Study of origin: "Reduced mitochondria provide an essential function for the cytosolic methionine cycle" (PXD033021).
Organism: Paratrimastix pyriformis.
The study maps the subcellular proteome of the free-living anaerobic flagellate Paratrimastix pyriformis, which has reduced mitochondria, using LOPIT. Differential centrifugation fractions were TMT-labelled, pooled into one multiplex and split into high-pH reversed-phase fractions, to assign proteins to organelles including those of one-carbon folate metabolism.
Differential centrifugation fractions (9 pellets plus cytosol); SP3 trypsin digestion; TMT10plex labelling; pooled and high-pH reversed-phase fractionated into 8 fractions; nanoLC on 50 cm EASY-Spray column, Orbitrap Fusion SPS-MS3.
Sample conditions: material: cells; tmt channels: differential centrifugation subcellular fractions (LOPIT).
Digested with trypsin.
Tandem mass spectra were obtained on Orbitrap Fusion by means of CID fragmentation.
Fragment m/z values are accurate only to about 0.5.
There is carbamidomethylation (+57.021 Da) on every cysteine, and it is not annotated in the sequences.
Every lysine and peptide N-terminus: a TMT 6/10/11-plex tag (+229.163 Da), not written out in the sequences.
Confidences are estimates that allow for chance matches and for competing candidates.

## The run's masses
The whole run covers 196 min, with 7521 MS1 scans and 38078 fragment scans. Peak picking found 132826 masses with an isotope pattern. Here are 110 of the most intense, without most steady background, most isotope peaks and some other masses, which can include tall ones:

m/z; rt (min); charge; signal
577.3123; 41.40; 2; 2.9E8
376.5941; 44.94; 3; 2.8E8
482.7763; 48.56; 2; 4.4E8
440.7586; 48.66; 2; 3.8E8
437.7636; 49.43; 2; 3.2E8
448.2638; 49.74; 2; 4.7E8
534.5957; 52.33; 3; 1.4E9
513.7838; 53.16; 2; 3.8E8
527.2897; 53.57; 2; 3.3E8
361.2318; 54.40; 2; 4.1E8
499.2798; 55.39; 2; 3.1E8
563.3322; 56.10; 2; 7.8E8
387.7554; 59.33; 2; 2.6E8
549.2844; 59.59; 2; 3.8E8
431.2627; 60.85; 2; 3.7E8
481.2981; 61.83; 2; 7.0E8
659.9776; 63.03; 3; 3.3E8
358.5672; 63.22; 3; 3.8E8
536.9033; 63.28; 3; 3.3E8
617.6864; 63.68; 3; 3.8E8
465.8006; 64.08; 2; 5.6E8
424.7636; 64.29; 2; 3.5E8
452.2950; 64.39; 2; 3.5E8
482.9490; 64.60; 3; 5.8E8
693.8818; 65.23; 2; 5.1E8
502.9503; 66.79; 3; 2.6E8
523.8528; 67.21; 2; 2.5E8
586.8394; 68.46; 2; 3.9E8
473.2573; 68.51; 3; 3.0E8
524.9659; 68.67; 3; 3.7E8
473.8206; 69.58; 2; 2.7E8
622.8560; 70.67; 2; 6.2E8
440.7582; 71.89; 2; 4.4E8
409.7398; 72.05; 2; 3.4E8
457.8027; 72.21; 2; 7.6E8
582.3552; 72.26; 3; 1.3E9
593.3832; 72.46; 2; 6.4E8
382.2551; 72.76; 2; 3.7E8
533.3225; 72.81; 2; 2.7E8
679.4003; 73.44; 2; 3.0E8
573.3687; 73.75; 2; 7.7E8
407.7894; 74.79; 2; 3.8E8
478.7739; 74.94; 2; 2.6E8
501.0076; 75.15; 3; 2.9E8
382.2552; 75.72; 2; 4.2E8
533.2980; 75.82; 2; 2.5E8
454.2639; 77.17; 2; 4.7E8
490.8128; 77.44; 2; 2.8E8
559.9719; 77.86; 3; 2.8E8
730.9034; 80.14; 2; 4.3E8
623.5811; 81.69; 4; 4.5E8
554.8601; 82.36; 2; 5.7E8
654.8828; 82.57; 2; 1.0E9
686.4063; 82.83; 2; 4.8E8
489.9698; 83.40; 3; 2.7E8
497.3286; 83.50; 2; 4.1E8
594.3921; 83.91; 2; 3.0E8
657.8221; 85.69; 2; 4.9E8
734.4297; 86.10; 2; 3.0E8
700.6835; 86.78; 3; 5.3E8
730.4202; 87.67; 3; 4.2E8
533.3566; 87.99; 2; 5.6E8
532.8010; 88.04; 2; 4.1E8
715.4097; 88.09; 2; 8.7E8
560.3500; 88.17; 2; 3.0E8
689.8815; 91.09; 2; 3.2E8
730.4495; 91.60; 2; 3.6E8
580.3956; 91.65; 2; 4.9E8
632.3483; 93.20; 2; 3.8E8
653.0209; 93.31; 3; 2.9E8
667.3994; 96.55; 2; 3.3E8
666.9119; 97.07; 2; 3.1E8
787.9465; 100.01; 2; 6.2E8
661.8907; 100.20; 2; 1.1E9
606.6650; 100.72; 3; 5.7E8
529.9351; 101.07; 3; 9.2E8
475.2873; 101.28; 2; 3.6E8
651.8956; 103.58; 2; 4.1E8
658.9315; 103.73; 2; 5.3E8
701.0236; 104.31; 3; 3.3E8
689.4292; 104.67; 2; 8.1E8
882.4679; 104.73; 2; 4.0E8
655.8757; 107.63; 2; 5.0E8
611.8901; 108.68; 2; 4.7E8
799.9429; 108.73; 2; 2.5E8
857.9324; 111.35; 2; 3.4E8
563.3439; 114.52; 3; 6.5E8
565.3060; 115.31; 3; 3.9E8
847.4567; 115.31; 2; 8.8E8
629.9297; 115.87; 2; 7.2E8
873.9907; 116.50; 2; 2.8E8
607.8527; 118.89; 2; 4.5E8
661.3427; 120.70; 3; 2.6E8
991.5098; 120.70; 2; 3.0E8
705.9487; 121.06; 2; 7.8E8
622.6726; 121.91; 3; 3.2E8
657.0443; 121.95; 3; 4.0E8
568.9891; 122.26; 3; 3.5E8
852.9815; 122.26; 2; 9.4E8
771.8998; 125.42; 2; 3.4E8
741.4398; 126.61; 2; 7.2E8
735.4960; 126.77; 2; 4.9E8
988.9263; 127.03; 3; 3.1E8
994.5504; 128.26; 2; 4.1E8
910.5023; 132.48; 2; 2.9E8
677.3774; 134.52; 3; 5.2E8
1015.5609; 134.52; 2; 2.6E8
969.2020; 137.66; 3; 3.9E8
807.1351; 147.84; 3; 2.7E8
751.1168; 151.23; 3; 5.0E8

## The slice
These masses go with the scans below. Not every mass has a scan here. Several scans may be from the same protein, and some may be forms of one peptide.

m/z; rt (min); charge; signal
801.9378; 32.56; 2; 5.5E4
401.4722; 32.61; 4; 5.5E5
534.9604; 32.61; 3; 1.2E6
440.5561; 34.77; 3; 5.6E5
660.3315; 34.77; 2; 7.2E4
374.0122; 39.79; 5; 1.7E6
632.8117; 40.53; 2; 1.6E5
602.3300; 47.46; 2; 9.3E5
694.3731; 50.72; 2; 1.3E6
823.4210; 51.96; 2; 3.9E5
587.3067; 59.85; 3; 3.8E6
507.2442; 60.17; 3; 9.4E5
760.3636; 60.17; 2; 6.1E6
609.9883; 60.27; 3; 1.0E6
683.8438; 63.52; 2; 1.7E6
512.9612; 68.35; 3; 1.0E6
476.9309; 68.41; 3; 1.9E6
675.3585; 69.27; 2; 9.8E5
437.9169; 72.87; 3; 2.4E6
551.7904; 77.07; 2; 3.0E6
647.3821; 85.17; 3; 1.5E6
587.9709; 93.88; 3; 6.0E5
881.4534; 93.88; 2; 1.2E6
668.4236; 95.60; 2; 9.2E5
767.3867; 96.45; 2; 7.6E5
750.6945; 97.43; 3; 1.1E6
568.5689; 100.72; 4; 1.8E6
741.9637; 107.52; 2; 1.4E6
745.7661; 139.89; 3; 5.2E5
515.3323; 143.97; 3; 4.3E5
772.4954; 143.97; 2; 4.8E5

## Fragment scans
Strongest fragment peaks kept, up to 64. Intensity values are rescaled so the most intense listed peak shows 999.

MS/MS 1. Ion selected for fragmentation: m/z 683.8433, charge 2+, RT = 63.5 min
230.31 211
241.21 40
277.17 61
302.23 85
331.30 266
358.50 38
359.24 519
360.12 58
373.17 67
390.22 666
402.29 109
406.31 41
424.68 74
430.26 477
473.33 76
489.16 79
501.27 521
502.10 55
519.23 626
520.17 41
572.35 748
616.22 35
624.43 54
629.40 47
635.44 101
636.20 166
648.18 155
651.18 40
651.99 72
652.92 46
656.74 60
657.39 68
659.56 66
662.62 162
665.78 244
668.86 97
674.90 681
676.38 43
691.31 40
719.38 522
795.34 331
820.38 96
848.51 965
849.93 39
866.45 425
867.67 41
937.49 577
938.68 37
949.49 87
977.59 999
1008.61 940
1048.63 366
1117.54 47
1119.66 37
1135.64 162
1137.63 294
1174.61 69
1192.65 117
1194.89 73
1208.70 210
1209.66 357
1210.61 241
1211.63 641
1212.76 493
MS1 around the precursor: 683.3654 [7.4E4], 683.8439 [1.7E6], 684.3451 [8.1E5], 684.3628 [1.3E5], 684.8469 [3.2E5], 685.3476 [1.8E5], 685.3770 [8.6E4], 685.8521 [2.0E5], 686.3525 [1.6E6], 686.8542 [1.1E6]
Peak labels:
- y4, 390.22
- y5, 519.23
- y6, 648.18
- y7, 795.34
- y8, 866.45
- y9, 937.49
- y10, 1008.61
- b1, 359.24
- b2, 430.26
- b3, 501.27
- b4, 572.35
- b5, 719.38
- b6, 848.51
- b7, 977.59
- b8, 1048.63
- b9, 1135.64
- b10, 1192.65
- y3-NH3, 302.23
- y4-NH3, 373.17
- b9-H2O, 1117.54
- b10-H2O, 1174.61
- a1, 331.30
- a2, 402.29
- a3, 473.33
- a6, 820.38
- a7, 949.49
- p-H2O 2+, 674.90
- b1 isotope, 360.12
- b3 isotope, 502.10
- y5 isotope, 520.17
- y9 isotope, 938.68
Matches: {"EAAAFEEASGR": 0.99}
From: Cell envelope integrity protein TolA (PAPYR_3862, A0ABQ8US02)

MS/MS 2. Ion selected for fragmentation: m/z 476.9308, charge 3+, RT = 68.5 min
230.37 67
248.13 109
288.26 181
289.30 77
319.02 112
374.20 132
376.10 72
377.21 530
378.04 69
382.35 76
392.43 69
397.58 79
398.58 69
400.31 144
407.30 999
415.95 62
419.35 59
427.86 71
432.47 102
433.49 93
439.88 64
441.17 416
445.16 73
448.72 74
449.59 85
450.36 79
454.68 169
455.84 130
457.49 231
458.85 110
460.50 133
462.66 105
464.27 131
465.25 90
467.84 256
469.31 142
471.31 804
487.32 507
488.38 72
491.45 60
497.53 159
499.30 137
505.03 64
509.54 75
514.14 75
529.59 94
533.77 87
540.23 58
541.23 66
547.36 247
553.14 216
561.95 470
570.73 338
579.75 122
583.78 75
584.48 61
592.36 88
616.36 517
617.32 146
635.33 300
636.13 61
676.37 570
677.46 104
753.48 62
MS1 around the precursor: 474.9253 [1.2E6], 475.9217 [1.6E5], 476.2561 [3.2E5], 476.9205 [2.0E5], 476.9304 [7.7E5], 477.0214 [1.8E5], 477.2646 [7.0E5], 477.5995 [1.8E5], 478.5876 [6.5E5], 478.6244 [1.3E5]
Peak labels:
- y3, 374.20
- y4, 487.32
- y5, 616.36
- y6, 753.48
- y6 2+, 377.21
- b2, 400.31
- b3, 547.36
- b4, 676.37
- b5 2+, 407.30
- b8 2+, 592.36
- y4-H2O, 469.31
- b2-H2O, 382.35
- p-H2O 3+, 471.31
- y4 isotope, 488.38
- y5 isotope, 617.32
- b4 isotope, 677.46
Matches: {"VAFEHELQAR": 0.90}
From: Uncharacterized protein (PAPYR_629, A0ABQ8UZ27)

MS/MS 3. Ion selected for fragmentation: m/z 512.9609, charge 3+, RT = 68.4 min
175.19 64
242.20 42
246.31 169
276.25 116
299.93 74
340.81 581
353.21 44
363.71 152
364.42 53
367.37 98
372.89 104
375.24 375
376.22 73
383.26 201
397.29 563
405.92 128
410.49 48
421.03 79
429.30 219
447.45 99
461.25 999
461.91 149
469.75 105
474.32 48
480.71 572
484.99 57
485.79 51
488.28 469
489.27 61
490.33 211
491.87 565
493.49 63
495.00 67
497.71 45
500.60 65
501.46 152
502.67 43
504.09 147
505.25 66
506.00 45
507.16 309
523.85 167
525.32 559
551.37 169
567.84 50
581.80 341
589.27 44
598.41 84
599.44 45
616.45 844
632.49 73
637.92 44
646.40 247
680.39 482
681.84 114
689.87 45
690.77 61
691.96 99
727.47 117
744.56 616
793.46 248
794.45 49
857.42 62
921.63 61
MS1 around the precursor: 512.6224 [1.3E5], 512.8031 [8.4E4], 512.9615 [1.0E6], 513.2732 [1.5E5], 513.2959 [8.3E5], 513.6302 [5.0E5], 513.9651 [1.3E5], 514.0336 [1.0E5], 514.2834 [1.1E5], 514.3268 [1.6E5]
Peak labels:
- y1, 175.19
- y2, 246.31
- y3, 375.24
- y4, 488.28
- y5, 616.45
- y6, 744.56
- y6 2+, 372.89
- y7, 857.42
- y7 2+, 429.30
- b1, 367.37
- b3, 551.37
- b3 2+, 276.25
- b4, 680.39
- b4 2+, 340.81
- b5, 793.46
- b5 2+, 397.29
- b6, 921.63
- b6 2+, 461.25
- b7 2+, 525.32
- b8 2+, 581.80
- b9 2+, 646.40
- b10 2+, 681.84
- y5-H2O, 598.41
- y6-H2O 2+, 363.71
- p-H2O 3+, 507.16
- y3 isotope, 376.22
- y4 isotope, 489.27
- b5 isotope, 794.45
Matches: {"HLAEIQQIEAR": 0.99}
From: Uncharacterized protein (PAPYR_629, A0ABQ8UZ27)

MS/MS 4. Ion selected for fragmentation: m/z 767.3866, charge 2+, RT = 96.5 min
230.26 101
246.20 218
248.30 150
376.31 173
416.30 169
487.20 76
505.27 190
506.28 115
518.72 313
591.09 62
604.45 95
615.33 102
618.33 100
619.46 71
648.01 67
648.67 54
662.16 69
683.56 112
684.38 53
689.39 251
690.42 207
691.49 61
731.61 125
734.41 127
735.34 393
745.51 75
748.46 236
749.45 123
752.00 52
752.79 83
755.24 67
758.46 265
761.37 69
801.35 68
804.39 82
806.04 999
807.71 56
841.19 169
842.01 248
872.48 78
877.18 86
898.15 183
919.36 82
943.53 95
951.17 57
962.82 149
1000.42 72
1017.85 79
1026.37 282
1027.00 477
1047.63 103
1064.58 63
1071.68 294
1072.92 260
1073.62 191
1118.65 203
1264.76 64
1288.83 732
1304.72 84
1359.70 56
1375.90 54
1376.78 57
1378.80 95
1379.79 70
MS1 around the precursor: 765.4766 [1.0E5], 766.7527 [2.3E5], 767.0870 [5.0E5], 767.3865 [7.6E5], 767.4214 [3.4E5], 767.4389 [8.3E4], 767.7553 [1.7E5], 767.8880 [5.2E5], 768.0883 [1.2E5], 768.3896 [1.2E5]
Peak labels:
- y2, 246.20
- y8, 919.36
- y9, 1047.63
- y10, 1118.65
- b1, 416.30
- b2, 487.20
- b3, 615.33
- b4, 801.35
- b5, 872.48
- b6, 943.53
- b9, 1288.83
- b10, 1359.70
- p-H2O 2+, 758.46
Matches: {"WAQWAATEDAR": 0.99}
From: Cell envelope integrity protein TolA (PAPYR_3862, A0ABQ8US02)

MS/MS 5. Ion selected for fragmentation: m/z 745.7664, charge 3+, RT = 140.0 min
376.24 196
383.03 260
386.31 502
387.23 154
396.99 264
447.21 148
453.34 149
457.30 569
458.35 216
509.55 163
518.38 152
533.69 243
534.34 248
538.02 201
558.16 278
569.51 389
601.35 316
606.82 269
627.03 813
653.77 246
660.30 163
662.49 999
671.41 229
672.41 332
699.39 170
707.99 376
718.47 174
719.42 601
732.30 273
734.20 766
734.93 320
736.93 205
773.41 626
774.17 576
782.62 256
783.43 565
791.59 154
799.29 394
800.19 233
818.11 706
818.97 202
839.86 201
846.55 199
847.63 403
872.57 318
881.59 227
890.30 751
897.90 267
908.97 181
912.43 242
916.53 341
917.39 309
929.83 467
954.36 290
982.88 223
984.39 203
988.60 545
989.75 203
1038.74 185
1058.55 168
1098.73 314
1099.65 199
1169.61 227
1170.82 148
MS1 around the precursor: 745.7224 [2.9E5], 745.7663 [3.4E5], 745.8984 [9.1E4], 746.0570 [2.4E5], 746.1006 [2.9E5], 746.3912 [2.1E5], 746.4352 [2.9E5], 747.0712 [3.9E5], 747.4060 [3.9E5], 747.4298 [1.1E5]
Peak labels:
- y4, 457.30
- y5, 558.16
- y6, 671.41
- y7, 799.29
- y8, 912.43
- y10, 1098.73
- y11, 1169.61
- y14 2+, 732.30
- y17 2+, 897.90
- b4, 660.30
- b5, 773.41
- b6, 872.57
- b9 2+, 569.51
- b10 2+, 627.03
- b11 2+, 662.49
- b12 2+, 719.42
- b13 2+, 783.43
- b14 2+, 839.86
- b15 2+, 890.30
- y12 2+ or b11-H2O 2+, 653.77
- y4 isotope, 458.35
- y7 isotope, 800.19
- y10 isotope, 1099.65
Matches: {"LVAFLVGHADAIQLTGPQR": 0.99}
From: Uncharacterized protein (PAPYR_6161, A0ABQ8UHC3)

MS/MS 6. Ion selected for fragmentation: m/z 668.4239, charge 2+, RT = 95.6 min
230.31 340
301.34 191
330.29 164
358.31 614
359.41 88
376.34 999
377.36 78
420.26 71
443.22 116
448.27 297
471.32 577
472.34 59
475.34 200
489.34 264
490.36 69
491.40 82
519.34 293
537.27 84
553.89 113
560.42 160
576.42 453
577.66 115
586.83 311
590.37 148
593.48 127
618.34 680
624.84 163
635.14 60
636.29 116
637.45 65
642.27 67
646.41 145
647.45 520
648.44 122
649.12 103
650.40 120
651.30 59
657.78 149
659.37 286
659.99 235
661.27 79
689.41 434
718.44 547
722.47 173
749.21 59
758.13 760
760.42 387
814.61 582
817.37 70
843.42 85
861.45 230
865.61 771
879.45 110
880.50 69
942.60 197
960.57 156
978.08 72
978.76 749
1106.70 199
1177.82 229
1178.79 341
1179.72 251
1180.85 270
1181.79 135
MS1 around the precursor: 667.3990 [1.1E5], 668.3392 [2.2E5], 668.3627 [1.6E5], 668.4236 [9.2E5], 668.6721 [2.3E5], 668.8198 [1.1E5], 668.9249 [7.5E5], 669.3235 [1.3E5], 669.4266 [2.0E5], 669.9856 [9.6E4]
Peak labels:
- y1, 376.34
- y2, 475.34
- y3, 576.42
- y4, 647.45
- y5, 718.44
- y6, 865.61
- y7, 978.76
- b2, 471.32
- b3, 618.34
- b4, 689.41
- b5, 760.42
- b6, 861.45
- b7, 960.57
- b6-H2O, 843.42
- b7-H2O, 942.60
- a1, 330.29
- a2, 443.22
- a3, 590.37
- b1 or y1-H2O, 358.31
- p-H2O 2+, 659.37
- y1 isotope, 377.36
- b2 isotope, 472.34
- y4 isotope, 648.44
Matches: {"QLFAATVK": 0.99}
From: Flagellar-associated protein (PAPYR_5659, A0ABQ8ULV6)

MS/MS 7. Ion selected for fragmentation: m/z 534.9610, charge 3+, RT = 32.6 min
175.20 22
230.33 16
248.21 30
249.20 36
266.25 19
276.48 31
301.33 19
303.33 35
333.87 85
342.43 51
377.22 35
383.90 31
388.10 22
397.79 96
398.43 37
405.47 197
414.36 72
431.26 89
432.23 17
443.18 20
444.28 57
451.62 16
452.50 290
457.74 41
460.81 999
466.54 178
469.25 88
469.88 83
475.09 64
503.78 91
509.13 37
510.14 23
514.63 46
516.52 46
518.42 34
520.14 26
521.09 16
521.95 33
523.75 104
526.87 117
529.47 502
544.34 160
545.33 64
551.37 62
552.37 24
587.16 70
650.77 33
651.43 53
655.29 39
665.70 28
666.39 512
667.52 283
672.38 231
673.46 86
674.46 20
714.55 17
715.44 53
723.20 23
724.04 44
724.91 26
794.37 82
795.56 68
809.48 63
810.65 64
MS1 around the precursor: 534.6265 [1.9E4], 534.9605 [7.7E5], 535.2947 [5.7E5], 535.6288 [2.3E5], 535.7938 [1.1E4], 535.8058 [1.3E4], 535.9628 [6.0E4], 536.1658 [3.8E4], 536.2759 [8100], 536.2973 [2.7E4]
Peak labels:
- y1, 175.20
- y2, 303.33
- y3, 431.26
- y4, 544.34
- y5, 672.38
- y6, 809.48
- y6 2+, 405.47
- y7 2+, 469.25
- y8 2+, 526.87
- b2, 414.36
- b3, 551.37
- b4, 666.39
- b4 2+, 333.87
- b5, 794.37
- b5 2+, 397.79
- b6 2+, 466.54
- y3 isotope, 432.23
- y4 isotope, 545.33
- b3 isotope, 552.37
- b4 isotope, 667.52
- y5 isotope, 673.46
Matches: {"ALHDQHQLQQR": 0.99}
From: Flagellar-associated protein (PAPYR_5659, A0ABQ8ULV6)

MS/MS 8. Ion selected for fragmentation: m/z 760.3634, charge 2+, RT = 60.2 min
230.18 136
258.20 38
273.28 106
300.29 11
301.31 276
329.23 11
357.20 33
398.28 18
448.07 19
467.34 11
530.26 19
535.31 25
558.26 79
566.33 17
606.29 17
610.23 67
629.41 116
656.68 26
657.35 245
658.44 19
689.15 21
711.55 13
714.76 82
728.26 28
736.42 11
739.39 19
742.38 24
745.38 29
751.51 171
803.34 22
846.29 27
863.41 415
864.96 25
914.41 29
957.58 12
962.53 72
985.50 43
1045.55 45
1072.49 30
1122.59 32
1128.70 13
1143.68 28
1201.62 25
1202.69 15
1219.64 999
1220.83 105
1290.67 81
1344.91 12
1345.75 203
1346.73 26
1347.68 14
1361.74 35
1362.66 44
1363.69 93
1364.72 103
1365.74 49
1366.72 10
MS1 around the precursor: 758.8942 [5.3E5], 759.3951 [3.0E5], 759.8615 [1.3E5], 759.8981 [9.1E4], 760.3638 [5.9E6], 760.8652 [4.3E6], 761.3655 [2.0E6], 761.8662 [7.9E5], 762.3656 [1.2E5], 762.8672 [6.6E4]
Peak labels:
- y5, 535.31
- y8, 863.41
- y9, 962.53
- y10, 1122.59
- y11, 1219.64
- b1, 301.31
- b3, 558.26
- b4, 657.35
- b6, 914.41
- b7, 985.50
- b8, 1072.49
- b9, 1143.68
- b11, 1345.75
- y11-H2O, 1201.62
- a1, 273.28
- a4, 629.41
- p-H2O 2+, 751.51
- b4 isotope, 658.44
- y11 isotope, 1220.83
- b11 isotope, 1346.73
Matches: {"APCVPCASASDR": 0.99}
From: Uncharacterized protein (PAPYR_6161, A0ABQ8UHC3)

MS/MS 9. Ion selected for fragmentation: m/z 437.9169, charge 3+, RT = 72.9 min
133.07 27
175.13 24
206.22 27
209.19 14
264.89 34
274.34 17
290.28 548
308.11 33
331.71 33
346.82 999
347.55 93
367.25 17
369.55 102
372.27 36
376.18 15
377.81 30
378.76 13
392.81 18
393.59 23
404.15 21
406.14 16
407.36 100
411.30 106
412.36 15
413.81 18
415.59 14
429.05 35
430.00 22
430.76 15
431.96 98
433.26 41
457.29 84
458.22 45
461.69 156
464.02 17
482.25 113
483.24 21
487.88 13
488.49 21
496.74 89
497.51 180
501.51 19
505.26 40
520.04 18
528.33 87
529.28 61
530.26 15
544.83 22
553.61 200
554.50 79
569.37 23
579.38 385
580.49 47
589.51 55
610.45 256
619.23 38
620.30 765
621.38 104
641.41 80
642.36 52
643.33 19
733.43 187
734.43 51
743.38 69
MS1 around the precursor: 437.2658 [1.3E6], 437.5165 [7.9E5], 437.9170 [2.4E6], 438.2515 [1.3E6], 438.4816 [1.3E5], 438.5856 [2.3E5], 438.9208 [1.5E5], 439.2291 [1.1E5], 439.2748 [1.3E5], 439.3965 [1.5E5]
Peak labels:
- y1, 175.13
- y3, 411.30
- y3 2+, 206.22
- y4, 482.25
- y5, 579.38
- y5 2+, 290.28
- y6 2+, 346.82
- b3, 505.26
- b4, 620.30
- b5, 733.43
- b9 2+, 569.37
- p-H2O 3+, 431.96
- y3 isotope, 412.36
- y4 isotope, 483.24
- y5 isotope, 580.49
- b4 isotope, 621.38
- b5 isotope, 734.43
Matches: {"GFADLPAHVR": 0.95}
From: CAMK family protein kinase (PAPYR_6907, A0ABQ8UGN9)

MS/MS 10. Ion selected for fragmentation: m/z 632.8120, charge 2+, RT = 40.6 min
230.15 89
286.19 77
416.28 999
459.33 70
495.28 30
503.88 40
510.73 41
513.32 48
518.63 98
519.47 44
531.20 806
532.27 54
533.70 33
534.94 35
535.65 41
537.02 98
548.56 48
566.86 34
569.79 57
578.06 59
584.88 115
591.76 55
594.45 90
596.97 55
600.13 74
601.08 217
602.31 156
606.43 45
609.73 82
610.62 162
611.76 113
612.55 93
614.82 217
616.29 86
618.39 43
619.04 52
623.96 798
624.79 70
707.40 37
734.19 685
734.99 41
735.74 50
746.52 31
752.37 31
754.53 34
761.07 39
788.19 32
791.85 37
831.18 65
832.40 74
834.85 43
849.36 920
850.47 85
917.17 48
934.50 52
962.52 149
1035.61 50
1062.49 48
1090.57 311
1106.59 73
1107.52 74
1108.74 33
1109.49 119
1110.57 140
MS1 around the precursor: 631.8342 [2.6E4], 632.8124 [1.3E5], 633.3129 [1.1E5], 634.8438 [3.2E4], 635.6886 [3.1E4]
Peak labels:
- y3, 416.28
- y4, 531.20
- b2, 459.33
- b4, 734.19
- b5, 849.36
- b6, 962.52
- b7, 1090.57
- y2-NH3, 286.19
- y4-H2O, 513.32
- b5-NH3, 832.40
- a7, 1062.49
- p-H2O 2+, 623.96
- y4 isotope, 532.27
- b5 isotope, 850.47
Matches: {"TQCDDLQR": 0.99}
From: Uncharacterized protein (PAPYR_629, A0ABQ8UZ27)

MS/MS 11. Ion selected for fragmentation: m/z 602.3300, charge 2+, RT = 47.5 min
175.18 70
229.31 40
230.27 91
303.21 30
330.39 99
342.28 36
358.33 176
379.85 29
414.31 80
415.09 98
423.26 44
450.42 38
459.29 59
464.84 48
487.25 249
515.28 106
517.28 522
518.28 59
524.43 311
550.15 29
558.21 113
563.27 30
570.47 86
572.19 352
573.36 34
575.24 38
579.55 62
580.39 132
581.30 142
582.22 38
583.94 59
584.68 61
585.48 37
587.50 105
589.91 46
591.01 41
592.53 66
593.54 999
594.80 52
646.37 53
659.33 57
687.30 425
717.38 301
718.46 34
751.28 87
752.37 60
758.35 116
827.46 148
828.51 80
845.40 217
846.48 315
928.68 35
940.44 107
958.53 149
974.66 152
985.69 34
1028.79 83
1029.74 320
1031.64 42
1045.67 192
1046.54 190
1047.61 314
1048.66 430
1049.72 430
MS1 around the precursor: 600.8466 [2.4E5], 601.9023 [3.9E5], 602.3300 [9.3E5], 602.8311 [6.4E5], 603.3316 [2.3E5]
Peak labels:
- y1, 175.18
- y5, 517.28
- y6, 646.37
- y7, 717.38
- y8, 846.48
- b1, 358.33
- b2, 487.25
- b3, 558.21
- b4, 687.30
- b5, 758.35
- b6, 845.40
- b7, 958.53
- y3-NH3, 342.28
- b6-H2O, 827.46
- b7-H2O, 940.44
- a2, 459.29
- a4, 659.33
- p-H2O 2+, 593.54
- y5 isotope, 518.28
- y7 isotope, 718.46
- b6-H2O isotope, 828.51
Matches: {"QEAEASLAR": 0.99}
From: Uncharacterized protein (PAPYR_629, A0ABQ8UZ27)

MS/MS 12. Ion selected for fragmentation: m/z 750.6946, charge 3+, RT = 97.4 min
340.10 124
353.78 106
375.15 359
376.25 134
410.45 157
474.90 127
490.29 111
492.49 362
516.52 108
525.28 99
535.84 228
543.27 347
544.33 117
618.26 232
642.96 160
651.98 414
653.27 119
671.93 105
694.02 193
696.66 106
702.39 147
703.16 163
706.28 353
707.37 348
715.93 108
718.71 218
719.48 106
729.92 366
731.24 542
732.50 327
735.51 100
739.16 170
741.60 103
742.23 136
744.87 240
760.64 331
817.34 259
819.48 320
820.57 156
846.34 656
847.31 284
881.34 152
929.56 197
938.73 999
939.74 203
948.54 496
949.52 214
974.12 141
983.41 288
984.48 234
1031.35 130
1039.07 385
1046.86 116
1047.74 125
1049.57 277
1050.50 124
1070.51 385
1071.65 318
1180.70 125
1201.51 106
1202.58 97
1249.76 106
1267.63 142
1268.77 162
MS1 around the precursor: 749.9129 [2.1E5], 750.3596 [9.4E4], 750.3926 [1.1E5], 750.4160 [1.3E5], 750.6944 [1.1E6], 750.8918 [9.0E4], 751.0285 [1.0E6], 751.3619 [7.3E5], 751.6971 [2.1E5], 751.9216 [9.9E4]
Peak labels:
- y3, 375.15
- y4, 490.29
- y5, 618.26
- y6, 731.24
- y7, 846.34
- y8, 983.41
- y8 2+, 492.49
- y9, 1070.51
- y9 2+, 535.84
- y10, 1201.51
- y11 2+, 651.98
- b3, 543.27
- b4, 706.28
- b5, 819.48
- b6, 948.54
- b7, 1049.57
- b8, 1180.70
- b9, 1267.63
- b10 2+, 703.16
- b11 2+, 760.64
- b12 2+, 817.34
- b13 2+, 881.34
- b14 2+, 938.73
- b15 2+, 974.12
- b10-H2O 2+, 694.02
- b14-H2O 2+, 929.56
- b3-H2O or b7 2+, 525.28
- p-H2O 3+, 744.87
- b3 isotope, 544.33
- b5 isotope, 820.57
- y7 isotope, 847.31
- b6 isotope, 949.52
- b7 isotope, 1050.50
- y9 isotope, 1071.65
- y10 isotope, 1202.58
Matches: {"GQQYLETMSHDIQDAER": 0.99}
From: Uncharacterized protein (PAPYR_629, A0ABQ8UZ27)

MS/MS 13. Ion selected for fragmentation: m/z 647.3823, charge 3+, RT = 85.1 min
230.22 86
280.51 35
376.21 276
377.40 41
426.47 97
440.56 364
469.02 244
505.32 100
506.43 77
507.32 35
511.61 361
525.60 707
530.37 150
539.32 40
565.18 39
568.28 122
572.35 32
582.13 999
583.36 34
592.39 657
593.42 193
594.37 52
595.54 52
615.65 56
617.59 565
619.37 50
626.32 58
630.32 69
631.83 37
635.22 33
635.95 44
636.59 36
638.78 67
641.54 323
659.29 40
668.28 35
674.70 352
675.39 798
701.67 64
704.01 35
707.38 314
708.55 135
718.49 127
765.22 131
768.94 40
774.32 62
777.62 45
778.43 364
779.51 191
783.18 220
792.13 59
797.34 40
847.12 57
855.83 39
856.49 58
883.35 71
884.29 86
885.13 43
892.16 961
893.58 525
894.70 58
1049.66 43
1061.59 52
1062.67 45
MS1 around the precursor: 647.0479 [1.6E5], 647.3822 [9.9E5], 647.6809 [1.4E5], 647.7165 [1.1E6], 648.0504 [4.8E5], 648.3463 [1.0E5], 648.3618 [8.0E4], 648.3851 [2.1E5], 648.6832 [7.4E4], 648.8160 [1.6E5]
Peak labels:
- y1, 376.21
- y2, 505.32
- y3, 592.39
- y4, 707.38
- y5, 778.43
- y8, 1061.59
- b3 2+, 440.56
- b4 2+, 469.02
- b5, 1049.66
- b5 2+, 525.60
- b6 2+, 582.13
- b7 2+, 617.59
- b8 2+, 675.39
- b9 2+, 718.49
- b10 2+, 783.18
- p-H2O 3+, 641.54
- y1 isotope, 377.40
- y3 isotope, 593.42
- y4 isotope, 708.55
- y5 isotope, 779.51
Matches: {"KYEGLLADSEK": 0.99}
From: Uncharacterized protein (PAPYR_629, A0ABQ8UZ27)

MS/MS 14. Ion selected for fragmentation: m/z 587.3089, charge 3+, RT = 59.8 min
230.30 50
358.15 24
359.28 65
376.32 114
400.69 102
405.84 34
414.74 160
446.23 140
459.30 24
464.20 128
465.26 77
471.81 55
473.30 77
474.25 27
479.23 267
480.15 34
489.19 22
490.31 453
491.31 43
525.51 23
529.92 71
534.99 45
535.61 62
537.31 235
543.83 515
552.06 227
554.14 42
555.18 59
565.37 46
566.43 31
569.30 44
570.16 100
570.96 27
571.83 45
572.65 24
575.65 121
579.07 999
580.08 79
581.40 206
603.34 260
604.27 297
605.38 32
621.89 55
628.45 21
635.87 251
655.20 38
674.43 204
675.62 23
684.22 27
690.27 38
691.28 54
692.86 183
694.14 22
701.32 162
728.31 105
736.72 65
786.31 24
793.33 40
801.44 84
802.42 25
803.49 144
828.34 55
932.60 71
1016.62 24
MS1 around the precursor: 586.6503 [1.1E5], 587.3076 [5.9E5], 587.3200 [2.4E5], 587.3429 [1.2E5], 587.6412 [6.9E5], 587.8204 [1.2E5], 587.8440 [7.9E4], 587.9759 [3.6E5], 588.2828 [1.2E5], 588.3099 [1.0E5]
Peak labels:
- y3, 359.28
- y5, 603.34
- y6, 690.27
- b6 2+, 471.81
- b8 2+, 579.07
- y7-NH3, 801.44
- y7-H2O 2+, 400.69
- a2, 473.30
- b4 or b10 2+, 701.32
- b11-NH3 2+ or b11-H2O 2+, 728.31
- p-H2O 3+, 581.40
- y7-NH3 isotope, 802.42
Matches: {"RDEALQQSEDALR": 0.85, "QMNSHEEALNK at M+1": 0.05}
The fragments do not clearly separate these candidates.
From: Flagellar-associated protein (PAPYR_5659, A0ABQ8ULV6)

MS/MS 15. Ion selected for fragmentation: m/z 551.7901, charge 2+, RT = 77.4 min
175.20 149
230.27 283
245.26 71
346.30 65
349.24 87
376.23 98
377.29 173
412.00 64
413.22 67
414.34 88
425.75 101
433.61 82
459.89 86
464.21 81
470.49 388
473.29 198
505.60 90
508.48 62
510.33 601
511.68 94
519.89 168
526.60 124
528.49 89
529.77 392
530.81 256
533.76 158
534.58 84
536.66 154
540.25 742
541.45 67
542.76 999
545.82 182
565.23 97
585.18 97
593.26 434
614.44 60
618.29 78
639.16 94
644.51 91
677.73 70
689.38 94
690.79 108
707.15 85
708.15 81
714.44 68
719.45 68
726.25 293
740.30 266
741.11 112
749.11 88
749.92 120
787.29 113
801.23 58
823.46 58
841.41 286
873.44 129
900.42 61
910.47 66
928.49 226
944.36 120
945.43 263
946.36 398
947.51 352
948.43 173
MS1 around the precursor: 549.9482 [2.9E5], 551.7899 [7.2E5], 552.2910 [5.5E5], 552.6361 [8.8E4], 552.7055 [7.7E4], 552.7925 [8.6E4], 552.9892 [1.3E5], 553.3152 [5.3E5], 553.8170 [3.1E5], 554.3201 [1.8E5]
Peak labels:
- y1, 175.20
- y4, 510.33
- y5, 639.16
- y6, 726.25
- b1, 377.29
- b2, 464.21
- b3, 593.26
- b4, 740.30
- b5, 841.41
- b6, 928.49
- y2-NH3, 245.26
- y3-NH3, 346.30
- b5-H2O, 823.46
- b6-H2O, 910.47
- a1, 349.24
- a3, 565.23
- a6, 900.42
- p-H2O 2+, 542.76
- b4 isotope, 741.11
Matches: {"FSEFTSR": 0.99}
From: CAMK family protein kinase (PAPYR_6907, A0ABQ8UGN9)

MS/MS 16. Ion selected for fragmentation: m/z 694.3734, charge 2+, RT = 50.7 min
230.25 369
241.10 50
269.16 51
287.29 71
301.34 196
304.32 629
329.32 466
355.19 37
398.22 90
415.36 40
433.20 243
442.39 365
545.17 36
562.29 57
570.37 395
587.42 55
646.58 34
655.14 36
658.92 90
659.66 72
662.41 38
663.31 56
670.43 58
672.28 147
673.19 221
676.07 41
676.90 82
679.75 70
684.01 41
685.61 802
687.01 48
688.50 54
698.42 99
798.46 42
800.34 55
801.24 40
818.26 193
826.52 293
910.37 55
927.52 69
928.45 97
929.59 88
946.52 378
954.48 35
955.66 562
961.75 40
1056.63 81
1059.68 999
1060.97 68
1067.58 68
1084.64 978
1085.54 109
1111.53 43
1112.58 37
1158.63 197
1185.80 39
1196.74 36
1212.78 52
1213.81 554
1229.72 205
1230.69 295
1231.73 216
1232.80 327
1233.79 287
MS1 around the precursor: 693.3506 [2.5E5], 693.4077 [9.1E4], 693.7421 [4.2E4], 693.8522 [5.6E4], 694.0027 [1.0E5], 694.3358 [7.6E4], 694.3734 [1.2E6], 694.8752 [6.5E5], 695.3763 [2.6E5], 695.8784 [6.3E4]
Peak labels:
- y2, 304.32
- y3, 433.20
- y4, 562.29
- y6, 818.26
- y7, 946.52
- y8, 1059.68
- b1, 329.32
- b2, 442.39
- b3, 570.37
- b4, 698.42
- b5, 826.52
- b6, 955.66
- b7, 1084.64
- b8, 1213.81
- y2-NH3, 287.29
- y3-H2O, 415.36
- y5-H2O, 672.28
- y6-H2O, 800.34
- y7-H2O, 928.45
- b7-NH3, 1067.58
- b8-NH3, 1196.74
- a1, 301.34
- a4, 670.43
- a6, 927.52
- a7, 1056.63
- p-H2O 2+, 685.61
- b7 isotope, 1085.54
Matches: {"VLQQQEEER": 0.99}
From: Uncharacterized protein (PAPYR_629, A0ABQ8UZ27)

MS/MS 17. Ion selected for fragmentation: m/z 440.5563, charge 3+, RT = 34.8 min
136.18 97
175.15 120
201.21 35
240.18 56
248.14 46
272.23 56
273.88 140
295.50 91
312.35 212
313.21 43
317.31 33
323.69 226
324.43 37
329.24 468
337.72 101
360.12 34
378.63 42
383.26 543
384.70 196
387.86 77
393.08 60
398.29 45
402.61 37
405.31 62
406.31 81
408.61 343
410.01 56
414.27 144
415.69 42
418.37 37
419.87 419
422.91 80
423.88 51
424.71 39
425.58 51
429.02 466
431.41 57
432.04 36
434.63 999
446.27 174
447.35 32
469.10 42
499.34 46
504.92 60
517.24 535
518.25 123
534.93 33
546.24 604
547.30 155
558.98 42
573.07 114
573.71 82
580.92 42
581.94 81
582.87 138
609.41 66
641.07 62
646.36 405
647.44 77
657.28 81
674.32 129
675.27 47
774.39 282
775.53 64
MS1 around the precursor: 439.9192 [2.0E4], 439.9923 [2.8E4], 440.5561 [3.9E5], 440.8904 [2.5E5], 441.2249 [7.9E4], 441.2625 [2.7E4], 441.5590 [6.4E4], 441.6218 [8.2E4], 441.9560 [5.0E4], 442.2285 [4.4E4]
Peak labels:
- y1, 175.15
- y3, 383.26
- y4, 546.24
- y4 2+, 273.88
- y5, 674.32
- y5 2+, 337.72
- b1, 317.31
- b2, 446.27
- b3, 517.24
- b4, 646.36
- b4 2+, 323.69
- b5, 774.39
- b5 2+, 387.86
- b8 2+, 573.71
- y5-NH3, 657.28
- b3-H2O, 499.34
- a2, 418.37
- p-H2O 3+, 434.63
- immonium Y, 136.18
- b2 isotope, 447.35
- b3 isotope, 518.25
- y4 isotope, 547.30
- b4 isotope, 647.44
- y5 isotope, 675.27
- b5 isotope, 775.53
Matches: {"SEAEQYAHR": 0.99}
From: Uncharacterized protein (PAPYR_629, A0ABQ8UZ27)

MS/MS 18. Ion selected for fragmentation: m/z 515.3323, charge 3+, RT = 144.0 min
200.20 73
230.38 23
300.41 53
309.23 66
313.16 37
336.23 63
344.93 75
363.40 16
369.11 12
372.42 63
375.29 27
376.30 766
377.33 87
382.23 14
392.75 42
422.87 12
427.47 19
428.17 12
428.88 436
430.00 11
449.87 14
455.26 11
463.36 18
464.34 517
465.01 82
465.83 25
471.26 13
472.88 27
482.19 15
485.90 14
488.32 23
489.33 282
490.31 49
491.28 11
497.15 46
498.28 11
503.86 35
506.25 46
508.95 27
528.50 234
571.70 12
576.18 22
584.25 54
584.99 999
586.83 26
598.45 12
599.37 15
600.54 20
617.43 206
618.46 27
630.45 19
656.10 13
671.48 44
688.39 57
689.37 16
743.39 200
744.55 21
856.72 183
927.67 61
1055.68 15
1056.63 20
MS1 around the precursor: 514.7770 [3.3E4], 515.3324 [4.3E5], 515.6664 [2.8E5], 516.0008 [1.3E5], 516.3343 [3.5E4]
Peak labels:
- y1, 376.30
- y2, 489.33
- y3, 617.43
- y3 2+, 309.23
- y4, 688.39
- y4 2+, 344.93
- b5, 743.39
- b5 2+, 372.42
- b6, 856.72
- b6 2+, 428.88
- b7, 927.67
- b7 2+, 464.34
- b8 2+, 528.50
- b9 2+, 584.99
- y4-NH3, 671.48
- y1 isotope, 377.33
- y2 isotope, 490.31
- y3 isotope, 618.46
- y4 isotope, 689.37
- b5 isotope, 744.55
Matches: {"ALDTLLAQLK": 0.99}
From: Flagellar-associated protein (PAPYR_5659, A0ABQ8ULV6)

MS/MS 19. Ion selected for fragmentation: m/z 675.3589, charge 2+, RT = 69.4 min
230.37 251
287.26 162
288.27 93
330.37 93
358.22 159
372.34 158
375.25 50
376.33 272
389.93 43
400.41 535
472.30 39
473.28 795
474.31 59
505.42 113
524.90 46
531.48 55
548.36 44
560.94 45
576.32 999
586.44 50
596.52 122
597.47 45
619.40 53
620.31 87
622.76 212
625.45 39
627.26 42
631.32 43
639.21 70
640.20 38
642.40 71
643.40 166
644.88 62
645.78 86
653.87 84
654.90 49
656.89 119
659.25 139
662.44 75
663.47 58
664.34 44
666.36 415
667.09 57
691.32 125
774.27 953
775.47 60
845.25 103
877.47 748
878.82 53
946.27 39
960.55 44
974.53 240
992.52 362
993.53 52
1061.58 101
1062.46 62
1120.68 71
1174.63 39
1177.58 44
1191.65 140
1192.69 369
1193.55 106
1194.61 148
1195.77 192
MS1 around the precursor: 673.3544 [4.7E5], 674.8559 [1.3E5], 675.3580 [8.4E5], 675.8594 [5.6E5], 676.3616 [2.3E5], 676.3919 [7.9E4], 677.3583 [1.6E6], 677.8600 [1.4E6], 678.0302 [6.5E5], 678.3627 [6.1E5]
Peak labels:
- y1, 376.33
- y2, 505.42
- y3, 576.32
- y4, 691.32
- y5, 877.47
- y6, 992.52
- b1, 358.22
- b2, 473.28
- b3, 659.25
- b4, 774.27
- b3-NH3, 642.40
- a1, 330.37
- a3, 631.32
- b6 or y6-H2O, 974.53
- p-H2O 2+, 666.36
- b2 isotope, 474.31
- y6 isotope, 993.53
Matches: {"QDWDAEK": 0.99}
From: Uncharacterized protein (PAPYR_629, A0ABQ8UZ27)

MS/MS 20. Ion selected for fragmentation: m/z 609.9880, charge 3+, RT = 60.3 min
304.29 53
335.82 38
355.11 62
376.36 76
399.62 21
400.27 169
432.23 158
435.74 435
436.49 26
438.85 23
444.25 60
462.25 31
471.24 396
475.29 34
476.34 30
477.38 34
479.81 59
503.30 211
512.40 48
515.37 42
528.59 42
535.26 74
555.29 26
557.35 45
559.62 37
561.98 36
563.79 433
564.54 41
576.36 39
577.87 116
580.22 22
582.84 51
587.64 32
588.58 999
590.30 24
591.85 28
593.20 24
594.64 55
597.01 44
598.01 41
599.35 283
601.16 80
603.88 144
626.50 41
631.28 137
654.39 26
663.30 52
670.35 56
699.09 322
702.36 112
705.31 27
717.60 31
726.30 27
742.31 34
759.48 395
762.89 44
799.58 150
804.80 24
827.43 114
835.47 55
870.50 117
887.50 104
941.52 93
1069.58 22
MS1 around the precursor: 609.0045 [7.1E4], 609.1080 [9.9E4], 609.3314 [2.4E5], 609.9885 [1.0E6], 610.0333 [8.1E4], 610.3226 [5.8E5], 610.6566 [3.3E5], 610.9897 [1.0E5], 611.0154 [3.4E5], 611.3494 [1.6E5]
Peak labels:
- y2, 304.29
- y3, 432.23
- y4, 503.30
- y5, 631.28
- y6, 702.36
- y7, 759.48
- y8, 887.50
- y8 2+, 444.25
- y9 2+, 479.81
- y10 2+, 515.37
- b4, 557.35
- b5, 670.35
- b6, 799.58
- b6 2+, 400.27
- b7, 870.50
- b8, 941.52
- b8 2+, 471.24
- b9, 1069.58
- b10 2+, 563.79
- b11 2+, 599.35
- b13 2+, 699.09
- b14 2+, 762.89
- b15 2+, 827.43
Matches: {"QGAALEAAQGAQAQER": 0.99}
From: Cell envelope integrity protein TolA (PAPYR_3862, A0ABQ8US02)

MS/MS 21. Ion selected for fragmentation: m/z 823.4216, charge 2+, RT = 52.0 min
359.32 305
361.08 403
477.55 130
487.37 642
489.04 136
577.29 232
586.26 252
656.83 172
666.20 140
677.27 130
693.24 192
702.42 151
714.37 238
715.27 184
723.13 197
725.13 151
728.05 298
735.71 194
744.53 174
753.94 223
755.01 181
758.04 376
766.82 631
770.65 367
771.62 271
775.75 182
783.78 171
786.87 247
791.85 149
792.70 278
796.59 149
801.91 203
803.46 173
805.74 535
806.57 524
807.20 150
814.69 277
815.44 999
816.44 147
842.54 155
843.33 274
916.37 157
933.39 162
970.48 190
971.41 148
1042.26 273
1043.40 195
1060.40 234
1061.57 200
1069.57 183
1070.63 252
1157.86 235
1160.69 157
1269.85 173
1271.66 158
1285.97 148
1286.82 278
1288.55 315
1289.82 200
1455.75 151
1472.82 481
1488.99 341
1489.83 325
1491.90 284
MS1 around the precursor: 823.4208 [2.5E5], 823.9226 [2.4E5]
Peak labels:
- y3, 361.08
- y5, 577.29
- y9, 1060.40
- b1, 359.32
- b2, 487.37
- b3, 586.26
- b4, 714.37
- b5, 842.54
- b6, 970.48
- b7, 1069.57
- p-H2O 2+, 814.69
- b6 isotope, 971.41
- y9 isotope, 1061.57
Matches: {"EQVQQQVSEADR": 0.99}
From: Uncharacterized protein (PAPYR_629, A0ABQ8UZ27)

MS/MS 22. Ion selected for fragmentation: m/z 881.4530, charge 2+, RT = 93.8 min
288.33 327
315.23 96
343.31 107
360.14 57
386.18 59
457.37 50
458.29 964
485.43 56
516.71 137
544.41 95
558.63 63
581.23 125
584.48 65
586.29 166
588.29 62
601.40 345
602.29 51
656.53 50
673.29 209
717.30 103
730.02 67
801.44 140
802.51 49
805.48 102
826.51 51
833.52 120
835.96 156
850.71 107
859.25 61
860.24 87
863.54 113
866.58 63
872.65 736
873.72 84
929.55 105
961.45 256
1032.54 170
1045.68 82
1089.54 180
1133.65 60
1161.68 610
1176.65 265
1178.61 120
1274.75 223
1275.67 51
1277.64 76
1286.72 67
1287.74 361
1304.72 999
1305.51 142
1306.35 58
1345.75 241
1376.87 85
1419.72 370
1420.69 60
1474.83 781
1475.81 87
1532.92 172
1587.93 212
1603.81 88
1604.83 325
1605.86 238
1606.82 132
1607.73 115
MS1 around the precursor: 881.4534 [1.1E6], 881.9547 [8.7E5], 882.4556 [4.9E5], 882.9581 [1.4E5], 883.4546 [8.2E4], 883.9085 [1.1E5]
Peak labels:
- y2, 288.33
- y5, 601.40
- y7, 801.44
- y8, 929.55
- y9, 1089.54
- y10, 1176.65
- y11, 1304.72
- y12, 1419.72
- b1, 343.31
- b2, 458.29
- b3, 586.29
- b4, 673.29
- b5, 833.52
- b6, 961.45
- b7, 1032.54
- b8, 1161.68
- b9, 1274.75
- b10, 1345.75
- b11, 1474.83
- b12, 1587.93
- y5-NH3, 584.48
- y11-H2O, 1286.72
- b4-NH3, 656.53
- a1, 315.23
- a3, 558.63
- a5, 805.48
- a8, 1133.65
- p-H2O 2+, 872.65
- y5 isotope, 602.29
- y7 isotope, 802.51
- b9 isotope, 1275.67
- y12 isotope, 1420.69
- b11 isotope, 1475.81
Matches: {"LDQSCQAELAEIR": 0.99}
From: Flagellar-associated protein (PAPYR_5659, A0ABQ8ULV6)

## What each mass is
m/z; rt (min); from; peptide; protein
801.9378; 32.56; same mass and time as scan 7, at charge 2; ALHDQHQLQQR; Flagellar-associated protein (A0ABQ8ULV6)
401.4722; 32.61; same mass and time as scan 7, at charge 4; ALHDQHQLQQR; Flagellar-associated protein (A0ABQ8ULV6)
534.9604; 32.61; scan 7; ALHDQHQLQQR; Flagellar-associated protein (A0ABQ8ULV6)
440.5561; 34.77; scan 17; SEAEQYAHR; Uncharacterized protein (A0ABQ8UZ27)
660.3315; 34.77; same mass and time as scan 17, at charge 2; SEAEQYAHR; Uncharacterized protein (A0ABQ8UZ27)
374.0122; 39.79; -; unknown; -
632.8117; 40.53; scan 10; TQCDDLQR; Uncharacterized protein (A0ABQ8UZ27)
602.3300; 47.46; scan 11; QEAEASLAR; Uncharacterized protein (A0ABQ8UZ27)
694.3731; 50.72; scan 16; VLQQQEEER; Uncharacterized protein (A0ABQ8UZ27)
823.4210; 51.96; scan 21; EQVQQQVSEADR; Uncharacterized protein (A0ABQ8UZ27)
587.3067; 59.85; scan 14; RDEALQQSEDALR; Flagellar-associated protein (A0ABQ8ULV6)
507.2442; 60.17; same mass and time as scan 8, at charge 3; APCVPCASASDR; Uncharacterized protein (A0ABQ8UHC3)
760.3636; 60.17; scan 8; APCVPCASASDR; Uncharacterized protein (A0ABQ8UHC3)
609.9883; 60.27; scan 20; QGAALEAAQGAQAQER; Cell envelope integrity protein TolA (A0ABQ8US02)
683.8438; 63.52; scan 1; EAAAFEEASGR; Cell envelope integrity protein TolA (A0ABQ8US02)
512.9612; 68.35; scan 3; HLAEIQQIEAR; Uncharacterized protein (A0ABQ8UZ27)
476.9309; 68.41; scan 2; VAFEHELQAR; Uncharacterized protein (A0ABQ8UZ27)
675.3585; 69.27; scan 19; QDWDAEK; Uncharacterized protein (A0ABQ8UZ27)
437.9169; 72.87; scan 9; GFADLPAHVR; CAMK family protein kinase (A0ABQ8UGN9)
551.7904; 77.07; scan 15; FSEFTSR; CAMK family protein kinase (A0ABQ8UGN9)
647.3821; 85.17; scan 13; KYEGLLADSEK; Uncharacterized protein (A0ABQ8UZ27)
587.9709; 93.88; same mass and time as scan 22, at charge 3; LDQSCQAELAEIR; Flagellar-associated protein (A0ABQ8ULV6)
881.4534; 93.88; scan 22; LDQSCQAELAEIR; Flagellar-associated protein (A0ABQ8ULV6)
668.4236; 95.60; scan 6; QLFAATVK; Flagellar-associated protein (A0ABQ8ULV6)
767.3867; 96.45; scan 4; WAQWAATEDAR; Cell envelope integrity protein TolA (A0ABQ8US02)
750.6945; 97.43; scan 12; GQQYLETMSHDIQDAER; Uncharacterized protein (A0ABQ8UZ27)
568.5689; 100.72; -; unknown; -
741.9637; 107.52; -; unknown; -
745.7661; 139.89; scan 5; LVAFLVGHADAIQLTGPQR; Uncharacterized protein (A0ABQ8UHC3)
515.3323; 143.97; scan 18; ALDTLLAQLK; Flagellar-associated protein (A0ABQ8ULV6)
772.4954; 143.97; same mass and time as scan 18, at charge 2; ALDTLLAQLK; Flagellar-associated protein (A0ABQ8ULV6)

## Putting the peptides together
- Scans 1, 4 and 20: 3 peptides of Cell envelope integrity protein TolA (PAPYR_3862, A0ABQ8US02). These scans cover residues 880-890, 1285-1300 and 2233-2243 of its 2457 residues.
- Scans 2, 3, 10, 11, 12, 13, 16, 17, 19 and 21: 10 peptides of Uncharacterized protein (PAPYR_629, A0ABQ8UZ27). These scans cover residues 549-556, 1917-1925, 1972-1983, 2153-2163, 2297-2306, 2681-2689, 2955-2965, 3050-3056, 3295-3303 and 3640-3656 of its 3689 residues.
- Scans 5 and 8: 2 peptides of Uncharacterized protein (PAPYR_6161, A0ABQ8UHC3). These scans cover residues 60-71 and 85-103 of its 162 residues.
- Scans 6, 7, 14, 18 and 22: 5 peptides of Flagellar-associated protein (PAPYR_5659, A0ABQ8ULV6). These scans cover residues 144-151, 323-335, 414-424, 522-531 and 643-655 of its 1027 residues.
- Scans 9 and 15: 2 peptides of CAMK family protein kinase (PAPYR_6907, A0ABQ8UGN9). These scans cover residues 226-232 and 280-289 of its 320 residues.